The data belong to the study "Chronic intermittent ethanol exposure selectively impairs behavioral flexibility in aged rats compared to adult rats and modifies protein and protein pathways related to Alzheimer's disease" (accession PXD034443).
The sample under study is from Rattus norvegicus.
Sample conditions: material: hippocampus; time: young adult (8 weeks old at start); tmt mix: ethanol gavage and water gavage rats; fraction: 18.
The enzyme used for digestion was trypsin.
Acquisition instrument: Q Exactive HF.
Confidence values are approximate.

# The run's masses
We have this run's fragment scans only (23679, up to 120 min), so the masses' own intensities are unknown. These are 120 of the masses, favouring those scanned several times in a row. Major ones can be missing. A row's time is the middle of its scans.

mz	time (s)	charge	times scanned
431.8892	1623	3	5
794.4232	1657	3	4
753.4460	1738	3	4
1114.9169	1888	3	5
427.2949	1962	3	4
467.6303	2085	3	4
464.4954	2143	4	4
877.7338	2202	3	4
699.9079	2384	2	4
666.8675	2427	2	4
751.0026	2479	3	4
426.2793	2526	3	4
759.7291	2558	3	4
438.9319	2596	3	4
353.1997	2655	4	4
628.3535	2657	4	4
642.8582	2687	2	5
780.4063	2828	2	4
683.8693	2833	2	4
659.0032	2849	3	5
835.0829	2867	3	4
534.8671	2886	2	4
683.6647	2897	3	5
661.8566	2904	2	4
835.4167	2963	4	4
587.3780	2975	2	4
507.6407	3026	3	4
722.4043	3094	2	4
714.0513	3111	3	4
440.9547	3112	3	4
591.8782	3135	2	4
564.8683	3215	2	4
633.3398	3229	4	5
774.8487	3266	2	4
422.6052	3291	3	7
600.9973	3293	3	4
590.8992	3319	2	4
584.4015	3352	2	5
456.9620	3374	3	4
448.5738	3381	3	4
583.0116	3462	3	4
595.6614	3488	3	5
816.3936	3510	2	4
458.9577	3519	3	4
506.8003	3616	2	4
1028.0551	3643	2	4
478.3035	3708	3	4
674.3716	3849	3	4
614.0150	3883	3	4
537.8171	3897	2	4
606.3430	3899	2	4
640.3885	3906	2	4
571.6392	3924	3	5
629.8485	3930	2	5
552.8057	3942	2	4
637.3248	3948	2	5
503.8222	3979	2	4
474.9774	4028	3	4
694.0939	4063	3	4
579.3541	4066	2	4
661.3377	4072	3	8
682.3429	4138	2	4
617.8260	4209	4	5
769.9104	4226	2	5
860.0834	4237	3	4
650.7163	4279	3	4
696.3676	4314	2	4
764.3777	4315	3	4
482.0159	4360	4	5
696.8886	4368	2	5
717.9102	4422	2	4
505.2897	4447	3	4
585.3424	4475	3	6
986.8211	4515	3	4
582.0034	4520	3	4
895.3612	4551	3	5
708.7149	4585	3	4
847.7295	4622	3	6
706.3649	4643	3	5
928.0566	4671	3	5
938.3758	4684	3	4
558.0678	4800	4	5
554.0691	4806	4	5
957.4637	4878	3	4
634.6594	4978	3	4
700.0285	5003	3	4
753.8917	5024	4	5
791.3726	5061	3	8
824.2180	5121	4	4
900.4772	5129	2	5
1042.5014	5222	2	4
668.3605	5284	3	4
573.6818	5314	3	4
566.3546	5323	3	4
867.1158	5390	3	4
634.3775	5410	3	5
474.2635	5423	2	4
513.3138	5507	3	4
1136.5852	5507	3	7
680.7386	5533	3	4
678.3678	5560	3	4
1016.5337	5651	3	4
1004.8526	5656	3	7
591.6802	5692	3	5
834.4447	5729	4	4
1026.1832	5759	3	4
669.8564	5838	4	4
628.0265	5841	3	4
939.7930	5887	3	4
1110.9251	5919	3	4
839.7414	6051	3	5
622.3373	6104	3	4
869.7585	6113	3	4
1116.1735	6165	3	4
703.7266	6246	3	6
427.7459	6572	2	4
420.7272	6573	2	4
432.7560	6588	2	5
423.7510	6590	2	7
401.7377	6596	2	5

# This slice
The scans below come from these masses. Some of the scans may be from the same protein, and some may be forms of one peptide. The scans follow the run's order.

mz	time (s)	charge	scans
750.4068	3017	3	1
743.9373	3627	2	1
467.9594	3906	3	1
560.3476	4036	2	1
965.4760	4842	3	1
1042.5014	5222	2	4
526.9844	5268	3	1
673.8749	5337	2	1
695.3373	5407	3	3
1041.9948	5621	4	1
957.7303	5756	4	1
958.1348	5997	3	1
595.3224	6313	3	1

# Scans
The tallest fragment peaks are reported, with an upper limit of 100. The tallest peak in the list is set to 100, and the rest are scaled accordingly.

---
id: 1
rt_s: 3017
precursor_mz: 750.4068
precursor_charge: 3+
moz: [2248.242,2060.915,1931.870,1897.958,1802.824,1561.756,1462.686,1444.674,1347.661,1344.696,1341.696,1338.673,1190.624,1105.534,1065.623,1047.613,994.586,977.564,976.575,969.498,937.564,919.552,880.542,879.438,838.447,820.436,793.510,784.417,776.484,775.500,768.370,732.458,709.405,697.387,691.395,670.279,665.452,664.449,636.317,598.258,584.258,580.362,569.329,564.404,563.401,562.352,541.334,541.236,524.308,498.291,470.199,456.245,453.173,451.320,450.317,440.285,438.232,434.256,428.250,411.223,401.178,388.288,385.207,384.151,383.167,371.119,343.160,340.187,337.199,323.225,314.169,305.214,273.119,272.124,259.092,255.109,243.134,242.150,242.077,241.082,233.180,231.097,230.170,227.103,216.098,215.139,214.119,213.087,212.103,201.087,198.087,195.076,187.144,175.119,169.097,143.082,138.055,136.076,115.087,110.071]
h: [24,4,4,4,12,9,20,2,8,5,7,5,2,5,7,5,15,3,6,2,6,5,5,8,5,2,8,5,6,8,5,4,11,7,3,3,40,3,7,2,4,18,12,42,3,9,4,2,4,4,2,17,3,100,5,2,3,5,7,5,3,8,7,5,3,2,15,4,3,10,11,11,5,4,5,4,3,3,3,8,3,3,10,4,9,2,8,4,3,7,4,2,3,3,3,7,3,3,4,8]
Best match: AAAELLQSQGSQAGGSQTLK[TMTpro]
ID confidence: very strong
Source protein: a variant or close relative of Septin-11 (Septin11, B3GNI6)
Peak labels:
451.320  y1
564.404  y2
665.452  y3
793.510  y4
880.542  y5
937.564  y6
994.586  y7
1065.623  y8
143.082  b2
214.119  b3
343.160  b4
456.245  b5
569.329  b6
697.387  b7
784.417  b8
969.498  b10
775.500  y4-H2O
776.484  y4-NH3
919.552  y6-H2O
976.575  y7-H2O
977.564  y7-NH3
1047.613  y8-H2O
524.308  y8-H2O^2
438.232  b5-H2O
115.087  a2
428.250  a5
541.334  a6
187.144  int(TL-CO)
198.087  int(QS-H2O)
201.087  int(AE)
215.139  int(TL)
216.098  int(QS)
242.150  int(LQ)
243.134  int(EL)
255.109  int(SQG-H2O)
272.124  int(AAE)
273.119  int(SQG)
314.169  int(AEL)
385.207  int(AAEL)
401.178  int(QSQG)
305.214  cleaved tag

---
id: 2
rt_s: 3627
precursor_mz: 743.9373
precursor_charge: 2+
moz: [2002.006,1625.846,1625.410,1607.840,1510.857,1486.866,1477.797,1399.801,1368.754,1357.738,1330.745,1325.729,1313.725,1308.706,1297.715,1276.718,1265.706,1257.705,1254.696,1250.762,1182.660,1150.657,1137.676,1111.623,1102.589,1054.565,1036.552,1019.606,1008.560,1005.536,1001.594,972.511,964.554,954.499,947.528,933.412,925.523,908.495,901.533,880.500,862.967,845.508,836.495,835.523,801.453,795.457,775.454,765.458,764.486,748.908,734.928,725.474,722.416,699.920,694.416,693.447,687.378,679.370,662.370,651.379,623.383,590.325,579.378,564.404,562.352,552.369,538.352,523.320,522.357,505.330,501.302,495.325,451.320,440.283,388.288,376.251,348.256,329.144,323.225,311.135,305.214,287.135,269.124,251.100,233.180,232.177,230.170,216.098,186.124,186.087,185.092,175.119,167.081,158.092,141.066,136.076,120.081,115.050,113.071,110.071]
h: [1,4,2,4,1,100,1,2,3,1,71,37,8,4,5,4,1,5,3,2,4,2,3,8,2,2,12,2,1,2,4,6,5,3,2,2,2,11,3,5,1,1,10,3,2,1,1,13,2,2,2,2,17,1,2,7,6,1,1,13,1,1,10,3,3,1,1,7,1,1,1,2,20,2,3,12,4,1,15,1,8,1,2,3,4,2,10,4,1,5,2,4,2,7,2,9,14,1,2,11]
Best match: [TMTpro]-AFQAWQK[TMTpro]
ID confidence: very strong
Source protein: 3'-5' RNA helicase YTHDC2 (Ythdc2, A0A8I5ZKH1)
Peak labels:
451.320  y1
579.378  y2
765.458  y3
836.495  y4
964.554  y5
1111.623  y6
376.251  b1
523.320  b2
651.379  b3
722.416  b4
908.495  b5
1036.552  b6
562.352  y2-NH3
947.528  y5-NH3
348.256  a1
495.325  a2
623.383  a3
694.416  a4
880.500  a5
1008.560  a6
734.928  prec-H2O^2
1486.866  prec
120.081  imm. F
305.214  cleaved tag

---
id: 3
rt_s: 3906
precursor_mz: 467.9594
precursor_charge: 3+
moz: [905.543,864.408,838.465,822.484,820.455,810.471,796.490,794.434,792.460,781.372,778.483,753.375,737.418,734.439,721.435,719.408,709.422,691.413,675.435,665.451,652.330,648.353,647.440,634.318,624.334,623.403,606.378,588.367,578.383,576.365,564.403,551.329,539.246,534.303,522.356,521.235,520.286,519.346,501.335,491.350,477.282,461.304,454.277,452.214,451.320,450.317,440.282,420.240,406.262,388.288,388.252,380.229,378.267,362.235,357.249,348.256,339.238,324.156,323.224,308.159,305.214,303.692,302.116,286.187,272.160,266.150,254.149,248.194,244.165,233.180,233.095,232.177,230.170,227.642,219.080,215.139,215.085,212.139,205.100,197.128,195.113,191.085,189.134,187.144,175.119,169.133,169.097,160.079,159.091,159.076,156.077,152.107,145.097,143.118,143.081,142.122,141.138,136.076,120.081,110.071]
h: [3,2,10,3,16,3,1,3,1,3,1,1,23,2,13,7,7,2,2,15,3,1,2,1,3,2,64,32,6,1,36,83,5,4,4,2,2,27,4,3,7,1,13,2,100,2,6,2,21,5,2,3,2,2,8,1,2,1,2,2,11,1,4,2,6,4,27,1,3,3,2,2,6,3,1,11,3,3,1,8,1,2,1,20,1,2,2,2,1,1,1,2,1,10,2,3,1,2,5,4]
Best match: [TMTpro]-TLSMTLK[TMTpro]
ID confidence: very strong
Source protein: Vacuolar protein sorting-associated protein 52 homolog (Vps52, O55166)
Peak labels:
451.320  y1
564.403  y2
665.451  y3
796.490  y4
406.262  b1
519.346  b2
606.378  b3
737.418  b4
838.465  b5
647.440  y3-H2O
778.483  y4-H2O
501.335  b2-H2O
588.367  b3-H2O
719.408  b4-H2O
820.455  b5-H2O
378.267  a1
491.350  a2
578.383  a3
709.422  a4
810.471  a5
187.144  int(TL-CO)
191.085  int(SM-CO)
197.128  int(TL-H2O)
205.100  int(MT-CO)
215.085  int(MT-H2O)
215.139  int(TL)
219.080  int(SM)
233.095  int(MT)
305.214  cleaved tag

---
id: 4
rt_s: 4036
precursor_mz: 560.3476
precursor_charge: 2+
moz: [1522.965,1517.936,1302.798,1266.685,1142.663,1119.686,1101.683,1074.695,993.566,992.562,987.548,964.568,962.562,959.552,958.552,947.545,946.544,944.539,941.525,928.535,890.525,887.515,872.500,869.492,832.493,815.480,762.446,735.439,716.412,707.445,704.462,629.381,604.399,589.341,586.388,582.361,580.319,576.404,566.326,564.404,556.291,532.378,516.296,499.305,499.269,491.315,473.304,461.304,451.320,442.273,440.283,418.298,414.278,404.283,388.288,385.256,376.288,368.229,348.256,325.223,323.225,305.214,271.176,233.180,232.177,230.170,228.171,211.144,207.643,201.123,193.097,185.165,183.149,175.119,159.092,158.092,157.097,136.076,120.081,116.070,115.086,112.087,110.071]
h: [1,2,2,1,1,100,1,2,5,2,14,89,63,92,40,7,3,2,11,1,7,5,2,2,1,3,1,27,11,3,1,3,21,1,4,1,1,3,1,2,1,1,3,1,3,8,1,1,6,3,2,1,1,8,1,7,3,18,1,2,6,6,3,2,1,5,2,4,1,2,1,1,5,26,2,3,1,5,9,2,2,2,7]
Best match: [TMTpro]-VSLMPLR
ID confidence: very strong
Source protein: Autophagy related 2B (Atg2b, F1MAF8)
Peak labels:
175.119  y1
385.256  y3
516.296  y4
629.381  y5
716.412  y6
404.283  b1
491.315  b2
604.399  b3
735.439  b4
832.493  b5
158.092  y1-NH3
271.176  y2-NH3
368.229  y3-NH3
499.269  y4-NH3
473.304  b2-H2O
586.388  b3-H2O
376.288  a1
576.404  a3
707.445  a4
1119.686  prec
112.087  imm. R-NH3
305.214  cleaved tag

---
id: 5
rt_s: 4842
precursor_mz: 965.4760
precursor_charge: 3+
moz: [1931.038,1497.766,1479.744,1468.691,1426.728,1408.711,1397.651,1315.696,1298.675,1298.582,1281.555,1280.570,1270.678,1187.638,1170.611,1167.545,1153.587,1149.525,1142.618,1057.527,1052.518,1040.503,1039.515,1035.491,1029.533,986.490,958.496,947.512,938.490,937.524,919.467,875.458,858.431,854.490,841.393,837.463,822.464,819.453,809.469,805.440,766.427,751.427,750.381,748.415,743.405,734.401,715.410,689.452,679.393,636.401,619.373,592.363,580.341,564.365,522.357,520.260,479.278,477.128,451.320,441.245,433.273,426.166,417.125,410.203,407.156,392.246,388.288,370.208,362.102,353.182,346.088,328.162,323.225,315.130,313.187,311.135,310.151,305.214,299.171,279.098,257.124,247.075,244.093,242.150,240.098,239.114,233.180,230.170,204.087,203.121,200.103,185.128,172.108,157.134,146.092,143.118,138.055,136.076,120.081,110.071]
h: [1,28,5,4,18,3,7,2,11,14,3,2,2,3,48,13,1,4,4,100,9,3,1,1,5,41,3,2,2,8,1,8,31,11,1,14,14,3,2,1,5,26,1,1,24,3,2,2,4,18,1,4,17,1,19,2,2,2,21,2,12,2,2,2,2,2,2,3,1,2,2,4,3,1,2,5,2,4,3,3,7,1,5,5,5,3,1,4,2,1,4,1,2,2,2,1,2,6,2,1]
Best match: [TMTpro]-QFYDQALQQAVMDDDAN[Deamidated]NAK[TMTpro]
ID confidence: very strong
Source protein: CD81 antigen (Cd81, Q62745)
Peak labels:
451.320  y1
522.357  y2
636.401  y3
751.427  y4
822.464  y5
1052.518  y7
1167.545  y8
1298.582  y9
1397.651  y10
1468.691  y11
433.273  b1
580.341  b2
743.405  b3
858.431  b4
986.490  b5
1057.527  b6
1170.611  b7
1298.675  b8
1426.728  b9
1497.766  b10
619.373  y3-NH3
734.401  y4-NH3
805.440  y5-NH3
1035.491  y7-NH3
1149.525  y8-H2O
1280.570  y9-H2O
1281.555  y9-NH3
1039.515  b6-H2O
1040.503  b6-NH3
1153.587  b7-NH3
1408.711  b9-H2O
1479.744  b10-H2O
715.410  a3
958.496  a5
1029.533  a6
1142.618  a7
1270.678  a8
157.134  int(AL-CO)
172.108  int(QA-CO)
185.128  int(AL)
200.103  int(QA)
242.150  int(LQ)
244.093  int(DQ)
247.075  int(MD)
257.124  int(QQ)
279.098  int(YD)
299.171  int(QAV)
313.187  int(QAL)
315.130  int(DQA)
328.162  int(QQA)
346.088  int(DDD)
362.102  int(MDD)
370.208  int(LQQ)
407.156  int(YDQ)
417.125  int(DDDA)
426.166  int(FYD)
441.245  int(QALQ)
477.128  int(MDDD)
120.081  imm. F
136.076  imm. Y
305.214  cleaved tag

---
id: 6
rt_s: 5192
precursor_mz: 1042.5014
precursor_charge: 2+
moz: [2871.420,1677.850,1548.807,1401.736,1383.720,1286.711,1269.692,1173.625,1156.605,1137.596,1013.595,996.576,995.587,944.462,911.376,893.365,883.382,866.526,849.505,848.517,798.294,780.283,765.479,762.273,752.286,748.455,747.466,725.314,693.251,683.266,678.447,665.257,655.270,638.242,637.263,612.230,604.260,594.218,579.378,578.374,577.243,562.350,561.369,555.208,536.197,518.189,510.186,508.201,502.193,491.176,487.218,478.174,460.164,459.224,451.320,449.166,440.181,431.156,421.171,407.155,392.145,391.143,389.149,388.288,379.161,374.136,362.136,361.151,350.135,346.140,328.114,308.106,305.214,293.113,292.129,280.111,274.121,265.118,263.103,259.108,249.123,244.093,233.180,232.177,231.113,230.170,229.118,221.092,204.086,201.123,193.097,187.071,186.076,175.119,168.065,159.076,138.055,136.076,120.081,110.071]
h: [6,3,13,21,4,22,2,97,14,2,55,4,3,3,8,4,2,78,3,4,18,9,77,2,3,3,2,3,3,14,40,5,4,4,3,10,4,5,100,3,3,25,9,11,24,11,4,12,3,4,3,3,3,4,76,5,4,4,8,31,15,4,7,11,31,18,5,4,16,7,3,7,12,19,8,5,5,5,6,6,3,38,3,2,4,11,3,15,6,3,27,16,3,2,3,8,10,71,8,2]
Best match: DAGYEFDIC[Carbamidomethyl]FTSVQK[TMTpro]
ID confidence: very strong
Source protein: Phosphoglycerate mutase 1 (Pgam1, P25113)
Peak labels:
451.320  y1
579.378  y2
678.447  y3
765.479  y4
866.526  y5
1013.595  y6
1173.625  y7
1286.711  y8
1401.736  y9
1548.807  y10
1677.850  y11
187.071  b2
244.093  b3
407.155  b4
536.197  b5
683.266  b6
798.294  b7
911.376  b8
561.369  y2-H2O
562.350  y2-NH3
747.466  y4-H2O
748.455  y4-NH3
848.517  y5-H2O
849.505  y5-NH3
995.587  y6-H2O
996.576  y6-NH3
1156.605  y7-NH3
1269.692  y8-NH3
1383.720  y9-H2O
389.149  b4-H2O
518.189  b5-H2O
665.257  b6-H2O
780.283  b7-H2O
893.365  b8-H2O
159.076  a2
379.161  a4
508.201  a5
655.270  a6
883.382  a8
193.097  int(GY-CO)
201.123  int(DI-CO)
221.092  int(GY)
229.118  int(DI)
231.113  int(FT-H2O)
249.123  int(FT)
263.103  int(FD)
265.118  int(YE-CO)
274.121  int(IC[Carbamidomethyl])
280.111  int(C[Carbamidomethyl]F-CO)
292.129  int(AGY)
293.113  int(YE)
308.106  int(C[Carbamidomethyl]F)
350.135  int(GYE)
374.136  int(EFD-H2O)
392.145  int(EFD)
421.171  int(AGYE)
440.181  int(YEF)
555.208  int(YEFD)
120.081  imm. F
136.076  imm. Y
305.214  cleaved tag

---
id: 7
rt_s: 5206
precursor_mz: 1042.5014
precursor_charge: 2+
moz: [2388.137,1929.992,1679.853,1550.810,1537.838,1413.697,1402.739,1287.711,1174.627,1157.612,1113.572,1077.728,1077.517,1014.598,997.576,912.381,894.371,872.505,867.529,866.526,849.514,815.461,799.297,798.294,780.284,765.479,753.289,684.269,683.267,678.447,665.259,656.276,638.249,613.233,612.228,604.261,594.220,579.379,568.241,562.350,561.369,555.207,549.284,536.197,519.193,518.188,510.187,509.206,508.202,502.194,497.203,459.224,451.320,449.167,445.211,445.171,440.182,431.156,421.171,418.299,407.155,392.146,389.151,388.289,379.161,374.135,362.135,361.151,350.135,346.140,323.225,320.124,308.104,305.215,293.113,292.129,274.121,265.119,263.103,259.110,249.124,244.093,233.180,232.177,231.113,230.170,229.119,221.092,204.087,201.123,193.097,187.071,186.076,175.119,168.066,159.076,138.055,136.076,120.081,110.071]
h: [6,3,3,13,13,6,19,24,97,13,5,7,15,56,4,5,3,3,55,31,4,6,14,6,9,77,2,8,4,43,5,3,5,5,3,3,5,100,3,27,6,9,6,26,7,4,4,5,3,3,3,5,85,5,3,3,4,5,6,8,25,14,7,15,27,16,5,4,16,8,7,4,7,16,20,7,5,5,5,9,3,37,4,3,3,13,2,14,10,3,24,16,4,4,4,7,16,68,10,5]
Same precursor as scan 6 and at about the same time. The peaks in common include scan 6's b5, b6, b7, y1, y2, y3, y4 and y5.
Best match: DAGYEFDIC[Carbamidomethyl]FTSVQK[TMTpro]
ID confidence: very strong
Source protein: Phosphoglycerate mutase 1 (Pgam1, P25113)
Peak labels:
451.320  y1
579.379  y2
678.447  y3
765.479  y4
866.526  y5
187.071  b2
244.093  b3
407.155  b4
536.197  b5
683.267  b6
798.294  b7
561.369  y2-H2O
562.350  y2-NH3
518.188  b5-H2O
665.259  b6-H2O
780.284  b7-H2O
159.076  a2
379.161  a4
508.202  a5
193.097  int(GY-CO)
201.123  int(DI-CO)
221.092  int(GY)
229.119  int(DI)
231.113  int(FT-H2O)
249.124  int(FT)
263.103  int(FD)
265.119  int(YE-CO)
274.121  int(IC[Carbamidomethyl])
292.129  int(AGY)
293.113  int(YE)
308.104  int(C[Carbamidomethyl]F)
350.135  int(GYE)
374.135  int(EFD-H2O)
389.151  int(DIC[Carbamidomethyl])
392.146  int(EFD)
421.171  int(AGYE)
440.182  int(YEF)
497.203  int(GYEF)
555.207  int(YEFD)
120.081  imm. F
136.076  imm. Y
305.215  cleaved tag

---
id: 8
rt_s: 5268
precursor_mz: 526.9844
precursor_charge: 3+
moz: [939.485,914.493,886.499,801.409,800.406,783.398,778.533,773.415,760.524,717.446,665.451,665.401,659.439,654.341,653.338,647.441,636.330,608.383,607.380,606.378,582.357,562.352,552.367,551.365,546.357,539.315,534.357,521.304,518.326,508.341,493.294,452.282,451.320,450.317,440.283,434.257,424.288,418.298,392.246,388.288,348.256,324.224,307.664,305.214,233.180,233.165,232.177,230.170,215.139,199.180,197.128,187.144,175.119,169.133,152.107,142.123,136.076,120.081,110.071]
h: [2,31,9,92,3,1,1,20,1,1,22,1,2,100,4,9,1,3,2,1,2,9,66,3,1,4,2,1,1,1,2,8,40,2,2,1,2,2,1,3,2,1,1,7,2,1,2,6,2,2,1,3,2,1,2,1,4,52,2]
Best match: [TMTpro]-FSDFLLTK[TMTpro]
ID confidence: very strong
Source protein: 3'-5' RNA helicase YTHDC2 (Ythdc2, A0A8I5ZKH1)
Peak labels:
451.320  y1
552.367  y2
665.451  y3
778.533  y4
452.282  b1
539.315  b2
654.341  b3
801.409  b4
914.493  b5
534.357  y2-H2O
647.441  y3-H2O
324.224  y3-H2O^2
760.524  y4-H2O
636.330  b3-H2O
783.398  b4-H2O
424.288  a1
773.415  a4
886.499  a5
521.304  prec-NH3^3
187.144  int(LT-CO)
197.128  int(LT-H2O)
215.139  int(LT)
120.081  imm. F
305.214  cleaved tag

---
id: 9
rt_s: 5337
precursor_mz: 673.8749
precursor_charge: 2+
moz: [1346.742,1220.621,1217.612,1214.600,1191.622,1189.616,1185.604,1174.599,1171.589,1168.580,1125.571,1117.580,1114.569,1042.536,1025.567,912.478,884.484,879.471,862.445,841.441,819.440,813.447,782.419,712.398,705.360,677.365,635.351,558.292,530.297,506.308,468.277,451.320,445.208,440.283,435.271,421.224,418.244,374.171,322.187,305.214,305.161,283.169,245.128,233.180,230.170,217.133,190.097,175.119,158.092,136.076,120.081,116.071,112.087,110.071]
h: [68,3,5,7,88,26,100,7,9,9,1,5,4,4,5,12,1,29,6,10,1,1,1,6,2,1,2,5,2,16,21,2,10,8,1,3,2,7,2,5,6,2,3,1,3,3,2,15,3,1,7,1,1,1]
Best match: [TMTpro]-YPFEALFR
ID confidence: very strong
Source protein: Vacuolar protein sorting-associated protein 52 homolog (Vps52, O55166)
Peak labels:
175.119  y1
322.187  y2
435.271  y3
506.308  y4
635.351  y5
782.419  y6
879.471  y7
468.277  b1
712.398  b3
841.441  b4
912.478  b5
1025.567  b6
158.092  y1-NH3
305.161  y2-NH3
418.244  y3-NH3
862.445  y7-NH3
440.283  a1
813.447  a4
884.484  a5
1346.742  prec
374.171  int(PFE)
445.208  int(PFEA)
558.292  int(PFEAL)
705.360  int(PFEALF)
112.087  imm. R-NH3
120.081  imm. F
136.076  imm. Y
305.214  cleaved tag

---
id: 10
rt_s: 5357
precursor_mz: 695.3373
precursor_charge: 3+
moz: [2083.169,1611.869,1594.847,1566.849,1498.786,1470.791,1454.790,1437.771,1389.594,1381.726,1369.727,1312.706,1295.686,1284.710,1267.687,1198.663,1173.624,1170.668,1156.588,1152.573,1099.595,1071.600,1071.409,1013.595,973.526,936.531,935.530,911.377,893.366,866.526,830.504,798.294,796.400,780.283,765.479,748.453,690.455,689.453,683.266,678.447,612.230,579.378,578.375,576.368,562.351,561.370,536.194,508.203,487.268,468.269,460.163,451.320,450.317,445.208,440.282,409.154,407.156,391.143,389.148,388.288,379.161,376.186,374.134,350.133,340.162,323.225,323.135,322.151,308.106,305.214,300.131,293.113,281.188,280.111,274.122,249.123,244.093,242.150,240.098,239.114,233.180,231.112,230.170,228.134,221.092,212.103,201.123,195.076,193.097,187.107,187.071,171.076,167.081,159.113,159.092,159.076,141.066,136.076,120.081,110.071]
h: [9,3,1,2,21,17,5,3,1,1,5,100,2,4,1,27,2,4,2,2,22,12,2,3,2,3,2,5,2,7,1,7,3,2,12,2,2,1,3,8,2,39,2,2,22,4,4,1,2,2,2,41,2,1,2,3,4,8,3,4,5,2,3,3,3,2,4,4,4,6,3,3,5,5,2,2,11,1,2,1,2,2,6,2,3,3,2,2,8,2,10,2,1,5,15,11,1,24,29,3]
The same neutral mass as scan 6, in a different charge state, but 3 min later. The peaks in common include that scan's b8, y1, y2, y3, y4, y5, y6 and y7.
Best match: DAGYEFDIC[Carbamidomethyl]FTSVQK[TMTpro]
ID confidence: very strong
Source protein: Phosphoglycerate mutase 1 (Pgam1, P25113)
Peak labels:
451.320  y1
579.378  y2
678.447  y3
765.479  y4
866.526  y5
1013.595  y6
1173.624  y7
187.071  b2
244.093  b3
407.156  b4
536.194  b5
683.266  b6
798.294  b7
911.377  b8
1071.409  b9
561.370  y2-H2O
562.351  y2-NH3
748.453  y4-NH3
1156.588  y7-NH3
389.148  b4-H2O
780.283  b7-H2O
893.366  b8-H2O
159.076  a2
379.161  a4
508.203  a5
350.133  int(GYE)
376.186  int(FDI)
391.143  int(C[Carbamidomethyl]FT-H2O)
409.154  int(C[Carbamidomethyl]FT)
120.081  imm. F
136.076  imm. Y
305.214  cleaved tag

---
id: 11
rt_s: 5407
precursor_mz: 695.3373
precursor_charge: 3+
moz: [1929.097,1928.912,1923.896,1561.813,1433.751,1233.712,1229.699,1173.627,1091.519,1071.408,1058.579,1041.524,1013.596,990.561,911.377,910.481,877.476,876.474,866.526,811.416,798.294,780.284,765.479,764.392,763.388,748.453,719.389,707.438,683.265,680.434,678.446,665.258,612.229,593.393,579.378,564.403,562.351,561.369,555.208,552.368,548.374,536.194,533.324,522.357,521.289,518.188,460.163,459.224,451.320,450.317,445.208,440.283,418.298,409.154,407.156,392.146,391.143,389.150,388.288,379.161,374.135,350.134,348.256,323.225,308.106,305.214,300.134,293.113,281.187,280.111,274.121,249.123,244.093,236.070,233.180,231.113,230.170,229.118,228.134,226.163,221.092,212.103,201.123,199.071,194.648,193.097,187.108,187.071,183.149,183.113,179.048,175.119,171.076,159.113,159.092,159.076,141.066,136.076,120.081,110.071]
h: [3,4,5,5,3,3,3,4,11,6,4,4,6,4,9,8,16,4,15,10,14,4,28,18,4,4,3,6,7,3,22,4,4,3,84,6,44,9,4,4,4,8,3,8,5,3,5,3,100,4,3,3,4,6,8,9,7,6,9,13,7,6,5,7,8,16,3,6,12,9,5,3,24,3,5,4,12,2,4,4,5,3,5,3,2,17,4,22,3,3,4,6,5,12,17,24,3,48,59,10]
Same precursor as scan 10. Shared peaks include scan 10's b9, y1, y2, y3, y4, y5, y6 and y7.
Best match: DAGYEFDIC[Carbamidomethyl]FTSVQK[TMTpro]
ID confidence: very strong
Source protein: Phosphoglycerate mutase 1 (Pgam1, P25113)
Peak labels:
451.320  y1
226.163  y1^2
579.378  y2
678.446  y3
765.479  y4
866.526  y5
1013.596  y6
1173.627  y7
187.071  b2
244.093  b3
407.156  b4
536.194  b5
683.265  b6
798.294  b7
911.377  b8
1071.408  b9
561.369  y2-H2O
562.351  y2-NH3
748.453  y4-NH3
389.150  b4-H2O
518.188  b5-H2O
665.258  b6-H2O
780.284  b7-H2O
159.076  a2
379.161  a4
159.113  int(SV-CO)
187.108  int(SV)
193.097  int(GY-CO)
201.123  int(DI-CO)
221.092  int(GY)
228.134  int(VQ)
229.118  int(DI)
231.113  int(FT-H2O)
249.123  int(FT)
274.121  int(IC[Carbamidomethyl])
280.111  int(C[Carbamidomethyl]F-CO)
293.113  int(YE)
308.106  int(C[Carbamidomethyl]F)
350.134  int(GYE)
374.135  int(EFD-H2O)
391.143  int(C[Carbamidomethyl]FT-H2O)
392.146  int(EFD)
409.154  int(C[Carbamidomethyl]FT)
555.208  int(YEFD)
120.081  imm. F
136.076  imm. Y
305.214  cleaved tag

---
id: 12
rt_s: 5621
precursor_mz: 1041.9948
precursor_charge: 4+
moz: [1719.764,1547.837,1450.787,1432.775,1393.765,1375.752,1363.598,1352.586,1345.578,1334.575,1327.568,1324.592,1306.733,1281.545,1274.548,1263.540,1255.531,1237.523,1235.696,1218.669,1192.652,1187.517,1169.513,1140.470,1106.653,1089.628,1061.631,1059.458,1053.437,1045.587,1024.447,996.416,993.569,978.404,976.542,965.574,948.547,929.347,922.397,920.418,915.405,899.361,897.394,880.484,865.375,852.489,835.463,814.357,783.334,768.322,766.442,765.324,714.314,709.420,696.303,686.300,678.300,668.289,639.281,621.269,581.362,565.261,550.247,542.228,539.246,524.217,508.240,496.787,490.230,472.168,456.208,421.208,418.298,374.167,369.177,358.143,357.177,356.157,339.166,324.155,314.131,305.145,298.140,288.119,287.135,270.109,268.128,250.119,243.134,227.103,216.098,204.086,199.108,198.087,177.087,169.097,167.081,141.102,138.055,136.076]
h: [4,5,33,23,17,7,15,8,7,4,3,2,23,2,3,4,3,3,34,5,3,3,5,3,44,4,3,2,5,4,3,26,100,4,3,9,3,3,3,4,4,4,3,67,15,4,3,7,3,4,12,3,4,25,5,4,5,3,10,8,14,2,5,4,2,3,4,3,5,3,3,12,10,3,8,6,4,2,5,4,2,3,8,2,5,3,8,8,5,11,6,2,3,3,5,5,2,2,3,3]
Best match: [TMTpro]-LYQGNLLEASGPPPESMPEMPSTAPAEASTEQTGSQSA
ID confidence: strong
Source protein: Small ribosomal subunit protein mS40 (Mrps18b, F6Q5K7)
Peak labels:
177.087  y2
305.145  y3
550.247  y6
678.300  y7
1363.598  y14
1719.764  y18
418.298  b1
581.362  b2
709.420  b3
766.442  b4
880.484  b5
993.569  b6
1106.653  b7
1235.696  b8
1306.733  b9
1393.765  b10
1450.787  b11
1547.837  b12
287.135  y3-H2O
288.119  y3-NH3
374.167  y4-H2O
978.404  y10-NH3
1345.578  y14-H2O
976.542  b6-NH3
1089.628  b7-NH3
1218.669  b8-NH3
1375.752  b10-H2O
1432.775  b11-H2O
852.489  a5
965.574  a6
141.102  int(AP-CO)
169.097  int(AP)
198.087  int(SQ-H2O)
199.108  int(PE-CO)
216.098  int(SQ)
227.103  int(PE)
243.134  int(LE)
298.140  int(PAE)
324.155  int(PPE)
339.166  int(SGPP)
357.177  int(PSTA)
358.143  int(MPE)
369.177  int(APAE)
421.208  int(PPPE)
456.208  int(PAEAS)
508.240  int(PPPES)
542.228  int(PPESM)
639.281  int(PPPESM)
136.076  imm. Y

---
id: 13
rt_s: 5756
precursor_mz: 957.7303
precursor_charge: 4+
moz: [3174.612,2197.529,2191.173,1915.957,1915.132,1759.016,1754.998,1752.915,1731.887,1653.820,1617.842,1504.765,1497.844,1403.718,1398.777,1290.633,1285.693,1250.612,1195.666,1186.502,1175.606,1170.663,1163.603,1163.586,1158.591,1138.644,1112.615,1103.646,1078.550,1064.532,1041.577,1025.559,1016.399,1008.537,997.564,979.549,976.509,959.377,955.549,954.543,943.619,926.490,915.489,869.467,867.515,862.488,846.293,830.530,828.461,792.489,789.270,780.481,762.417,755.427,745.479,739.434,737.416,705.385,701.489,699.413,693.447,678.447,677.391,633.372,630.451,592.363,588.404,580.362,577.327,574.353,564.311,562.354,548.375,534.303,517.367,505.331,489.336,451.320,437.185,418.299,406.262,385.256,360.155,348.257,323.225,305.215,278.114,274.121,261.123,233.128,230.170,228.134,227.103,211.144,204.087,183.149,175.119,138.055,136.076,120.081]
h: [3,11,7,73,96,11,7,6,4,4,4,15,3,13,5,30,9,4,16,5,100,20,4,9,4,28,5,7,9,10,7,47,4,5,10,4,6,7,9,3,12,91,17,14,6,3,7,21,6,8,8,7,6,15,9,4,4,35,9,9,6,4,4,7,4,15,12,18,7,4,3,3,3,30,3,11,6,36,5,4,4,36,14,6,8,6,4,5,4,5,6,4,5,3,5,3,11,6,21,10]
Best match: [TMTpro]-TVSYNGVLGPEC[Carbamidomethyl]GTEDINLTLDPYSENSIPLR
ID confidence: very strong
Source protein: Protein-glutamine gamma-glutamyltransferase 2 (Tgm2, Q9WVJ6)
Peak labels:
175.119  y1
385.256  y3
699.413  y6
828.461  y7
915.489  y8
1078.550  y9
1175.606  y10
1290.633  y11
1403.718  y12
1504.765  y13
1617.842  y14
1731.887  y15
406.262  b1
505.331  b2
592.363  b3
755.427  b4
869.467  b5
926.490  b6
1025.559  b7
1138.644  b8
1195.666  b9
574.353  b3-H2O
737.416  b4-H2O
1008.537  b7-NH3
997.564  a7
183.149  int(IP-CO)
211.144  int(IP)
227.103  int(PE)
228.134  int(IN)
233.128  int(PY-CO)
261.123  int(PY)
278.114  int(YN)
136.076  imm. Y
305.215  cleaved tag

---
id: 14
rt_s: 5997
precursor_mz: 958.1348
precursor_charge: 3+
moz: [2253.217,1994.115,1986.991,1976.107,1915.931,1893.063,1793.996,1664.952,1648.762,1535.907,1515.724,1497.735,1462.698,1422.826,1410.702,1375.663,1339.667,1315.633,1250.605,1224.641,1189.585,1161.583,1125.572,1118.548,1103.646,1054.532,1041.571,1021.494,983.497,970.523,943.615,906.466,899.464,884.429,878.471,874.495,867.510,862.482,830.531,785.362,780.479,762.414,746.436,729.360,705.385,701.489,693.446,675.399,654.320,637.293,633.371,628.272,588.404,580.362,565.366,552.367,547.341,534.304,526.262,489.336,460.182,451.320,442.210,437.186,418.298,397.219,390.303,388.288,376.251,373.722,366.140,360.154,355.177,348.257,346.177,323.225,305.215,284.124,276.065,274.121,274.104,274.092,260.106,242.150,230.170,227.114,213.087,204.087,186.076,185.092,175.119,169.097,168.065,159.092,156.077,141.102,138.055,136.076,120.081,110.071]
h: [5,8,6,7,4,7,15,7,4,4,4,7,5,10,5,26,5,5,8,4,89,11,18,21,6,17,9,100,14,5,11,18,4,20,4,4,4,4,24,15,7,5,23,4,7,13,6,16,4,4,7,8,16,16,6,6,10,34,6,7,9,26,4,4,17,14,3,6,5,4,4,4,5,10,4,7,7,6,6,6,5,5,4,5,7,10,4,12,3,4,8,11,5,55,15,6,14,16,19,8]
Best match: [TMTpro]-IEQAC[Carbamidomethyl]DPAWSADVAAVVMQEGLAH
ID confidence: very strong
Source protein: Protein pelota homolog (Pelo, Q5XIP1)
Peak labels:
156.077  y1
227.114  y2
397.219  y4
526.262  y5
654.320  y6
785.362  y7
884.429  y8
983.497  y9
1054.532  y10
1125.572  y11
1224.641  y12
1339.667  y13
1410.702  y14
1497.735  y15
418.298  b1
547.341  b2
675.399  b3
746.436  b4
906.466  b5
1021.494  b6
1118.548  b7
1189.585  b8
1375.663  b9
1462.698  b10
1648.762  b12
637.293  y6-NH3
1515.724  b11-H2O
390.303  a1
878.471  a5
1161.583  a8
141.102  int(PA-CO)
169.097  int(PA)
185.092  int(DP-CO)
213.087  int(DP)
242.150  int(VAA)
260.106  int(MQ)
274.104  int(SAD)
274.121  int(WS)
276.065  int(C[Carbamidomethyl]D)
284.124  int(DPA)
355.177  int(PAW)
442.210  int(PAWS)
460.182  int(WSAD)
628.272  int(PAWSAD)
110.071  imm. H
159.092  imm. W
305.215  cleaved tag

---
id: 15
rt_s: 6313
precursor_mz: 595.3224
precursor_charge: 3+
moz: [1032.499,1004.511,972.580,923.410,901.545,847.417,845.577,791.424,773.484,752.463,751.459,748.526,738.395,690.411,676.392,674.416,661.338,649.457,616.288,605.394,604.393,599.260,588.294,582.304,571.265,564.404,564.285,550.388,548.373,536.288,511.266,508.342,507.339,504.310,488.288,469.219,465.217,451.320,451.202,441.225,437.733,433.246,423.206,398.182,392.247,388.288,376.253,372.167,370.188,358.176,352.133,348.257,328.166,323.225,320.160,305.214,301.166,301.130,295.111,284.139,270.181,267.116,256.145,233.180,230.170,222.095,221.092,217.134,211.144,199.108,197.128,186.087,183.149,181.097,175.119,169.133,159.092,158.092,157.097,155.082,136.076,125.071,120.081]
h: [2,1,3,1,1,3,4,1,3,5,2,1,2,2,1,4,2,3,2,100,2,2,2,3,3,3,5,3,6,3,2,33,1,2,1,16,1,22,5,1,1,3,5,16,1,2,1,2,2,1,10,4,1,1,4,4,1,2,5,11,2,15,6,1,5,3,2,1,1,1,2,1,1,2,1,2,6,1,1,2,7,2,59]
Best match: unassigned

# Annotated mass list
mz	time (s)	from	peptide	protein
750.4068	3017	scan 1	AAAELLQSQGSQAGGSQTLK[TMTpro]	a variant or close relative of Septin11
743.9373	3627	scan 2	[TMTpro]-AFQAWQK[TMTpro]	Ythdc2
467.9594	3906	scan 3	[TMTpro]-TLSMTLK[TMTpro]	Vps52
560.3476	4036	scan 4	[TMTpro]-VSLMPLR	Atg2b
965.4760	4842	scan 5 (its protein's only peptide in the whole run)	[TMTpro]-QFYDQALQQAVMDDDAN[Deamidated]NAK[TMTpro]	Cd81 (rests on one peptide)
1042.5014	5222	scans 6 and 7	DAGYEFDIC[Carbamidomethyl]FTSVQK[TMTpro]	Pgam1
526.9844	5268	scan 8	[TMTpro]-FSDFLLTK[TMTpro]	Ythdc2
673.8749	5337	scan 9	[TMTpro]-YPFEALFR	Vps52
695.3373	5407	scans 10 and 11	DAGYEFDIC[Carbamidomethyl]FTSVQK[TMTpro]	Pgam1
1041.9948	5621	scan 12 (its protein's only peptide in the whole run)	[TMTpro]-LYQGNLLEASGPPPESMPEMPSTAPAEASTEQTGSQSA	Mrps18b (rests on one peptide)
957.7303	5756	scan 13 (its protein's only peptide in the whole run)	[TMTpro]-TVSYNGVLGPEC[Carbamidomethyl]GTEDINLTLDPYSENSIPLR	Tgm2 (rests on one peptide)
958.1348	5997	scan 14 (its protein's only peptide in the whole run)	[TMTpro]-IEQAC[Carbamidomethyl]DPAWSADVAAVVMQEGLAH	Pelo (rests on one peptide)
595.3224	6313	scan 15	unknown	-

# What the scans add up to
- Scans 2 and 8: 2 peptides of 3'-5' RNA helicase YTHDC2 (Ythdc2, A0A8I5ZKH1). These scans cover residues 328-335 and 907-913 of its 1434 residues.
- Scans 3 and 9: 2 peptides of Vacuolar protein sorting-associated protein 52 homolog (Vps52, O55166). These scans cover residues 376-383 and 422-428 of its 723 residues.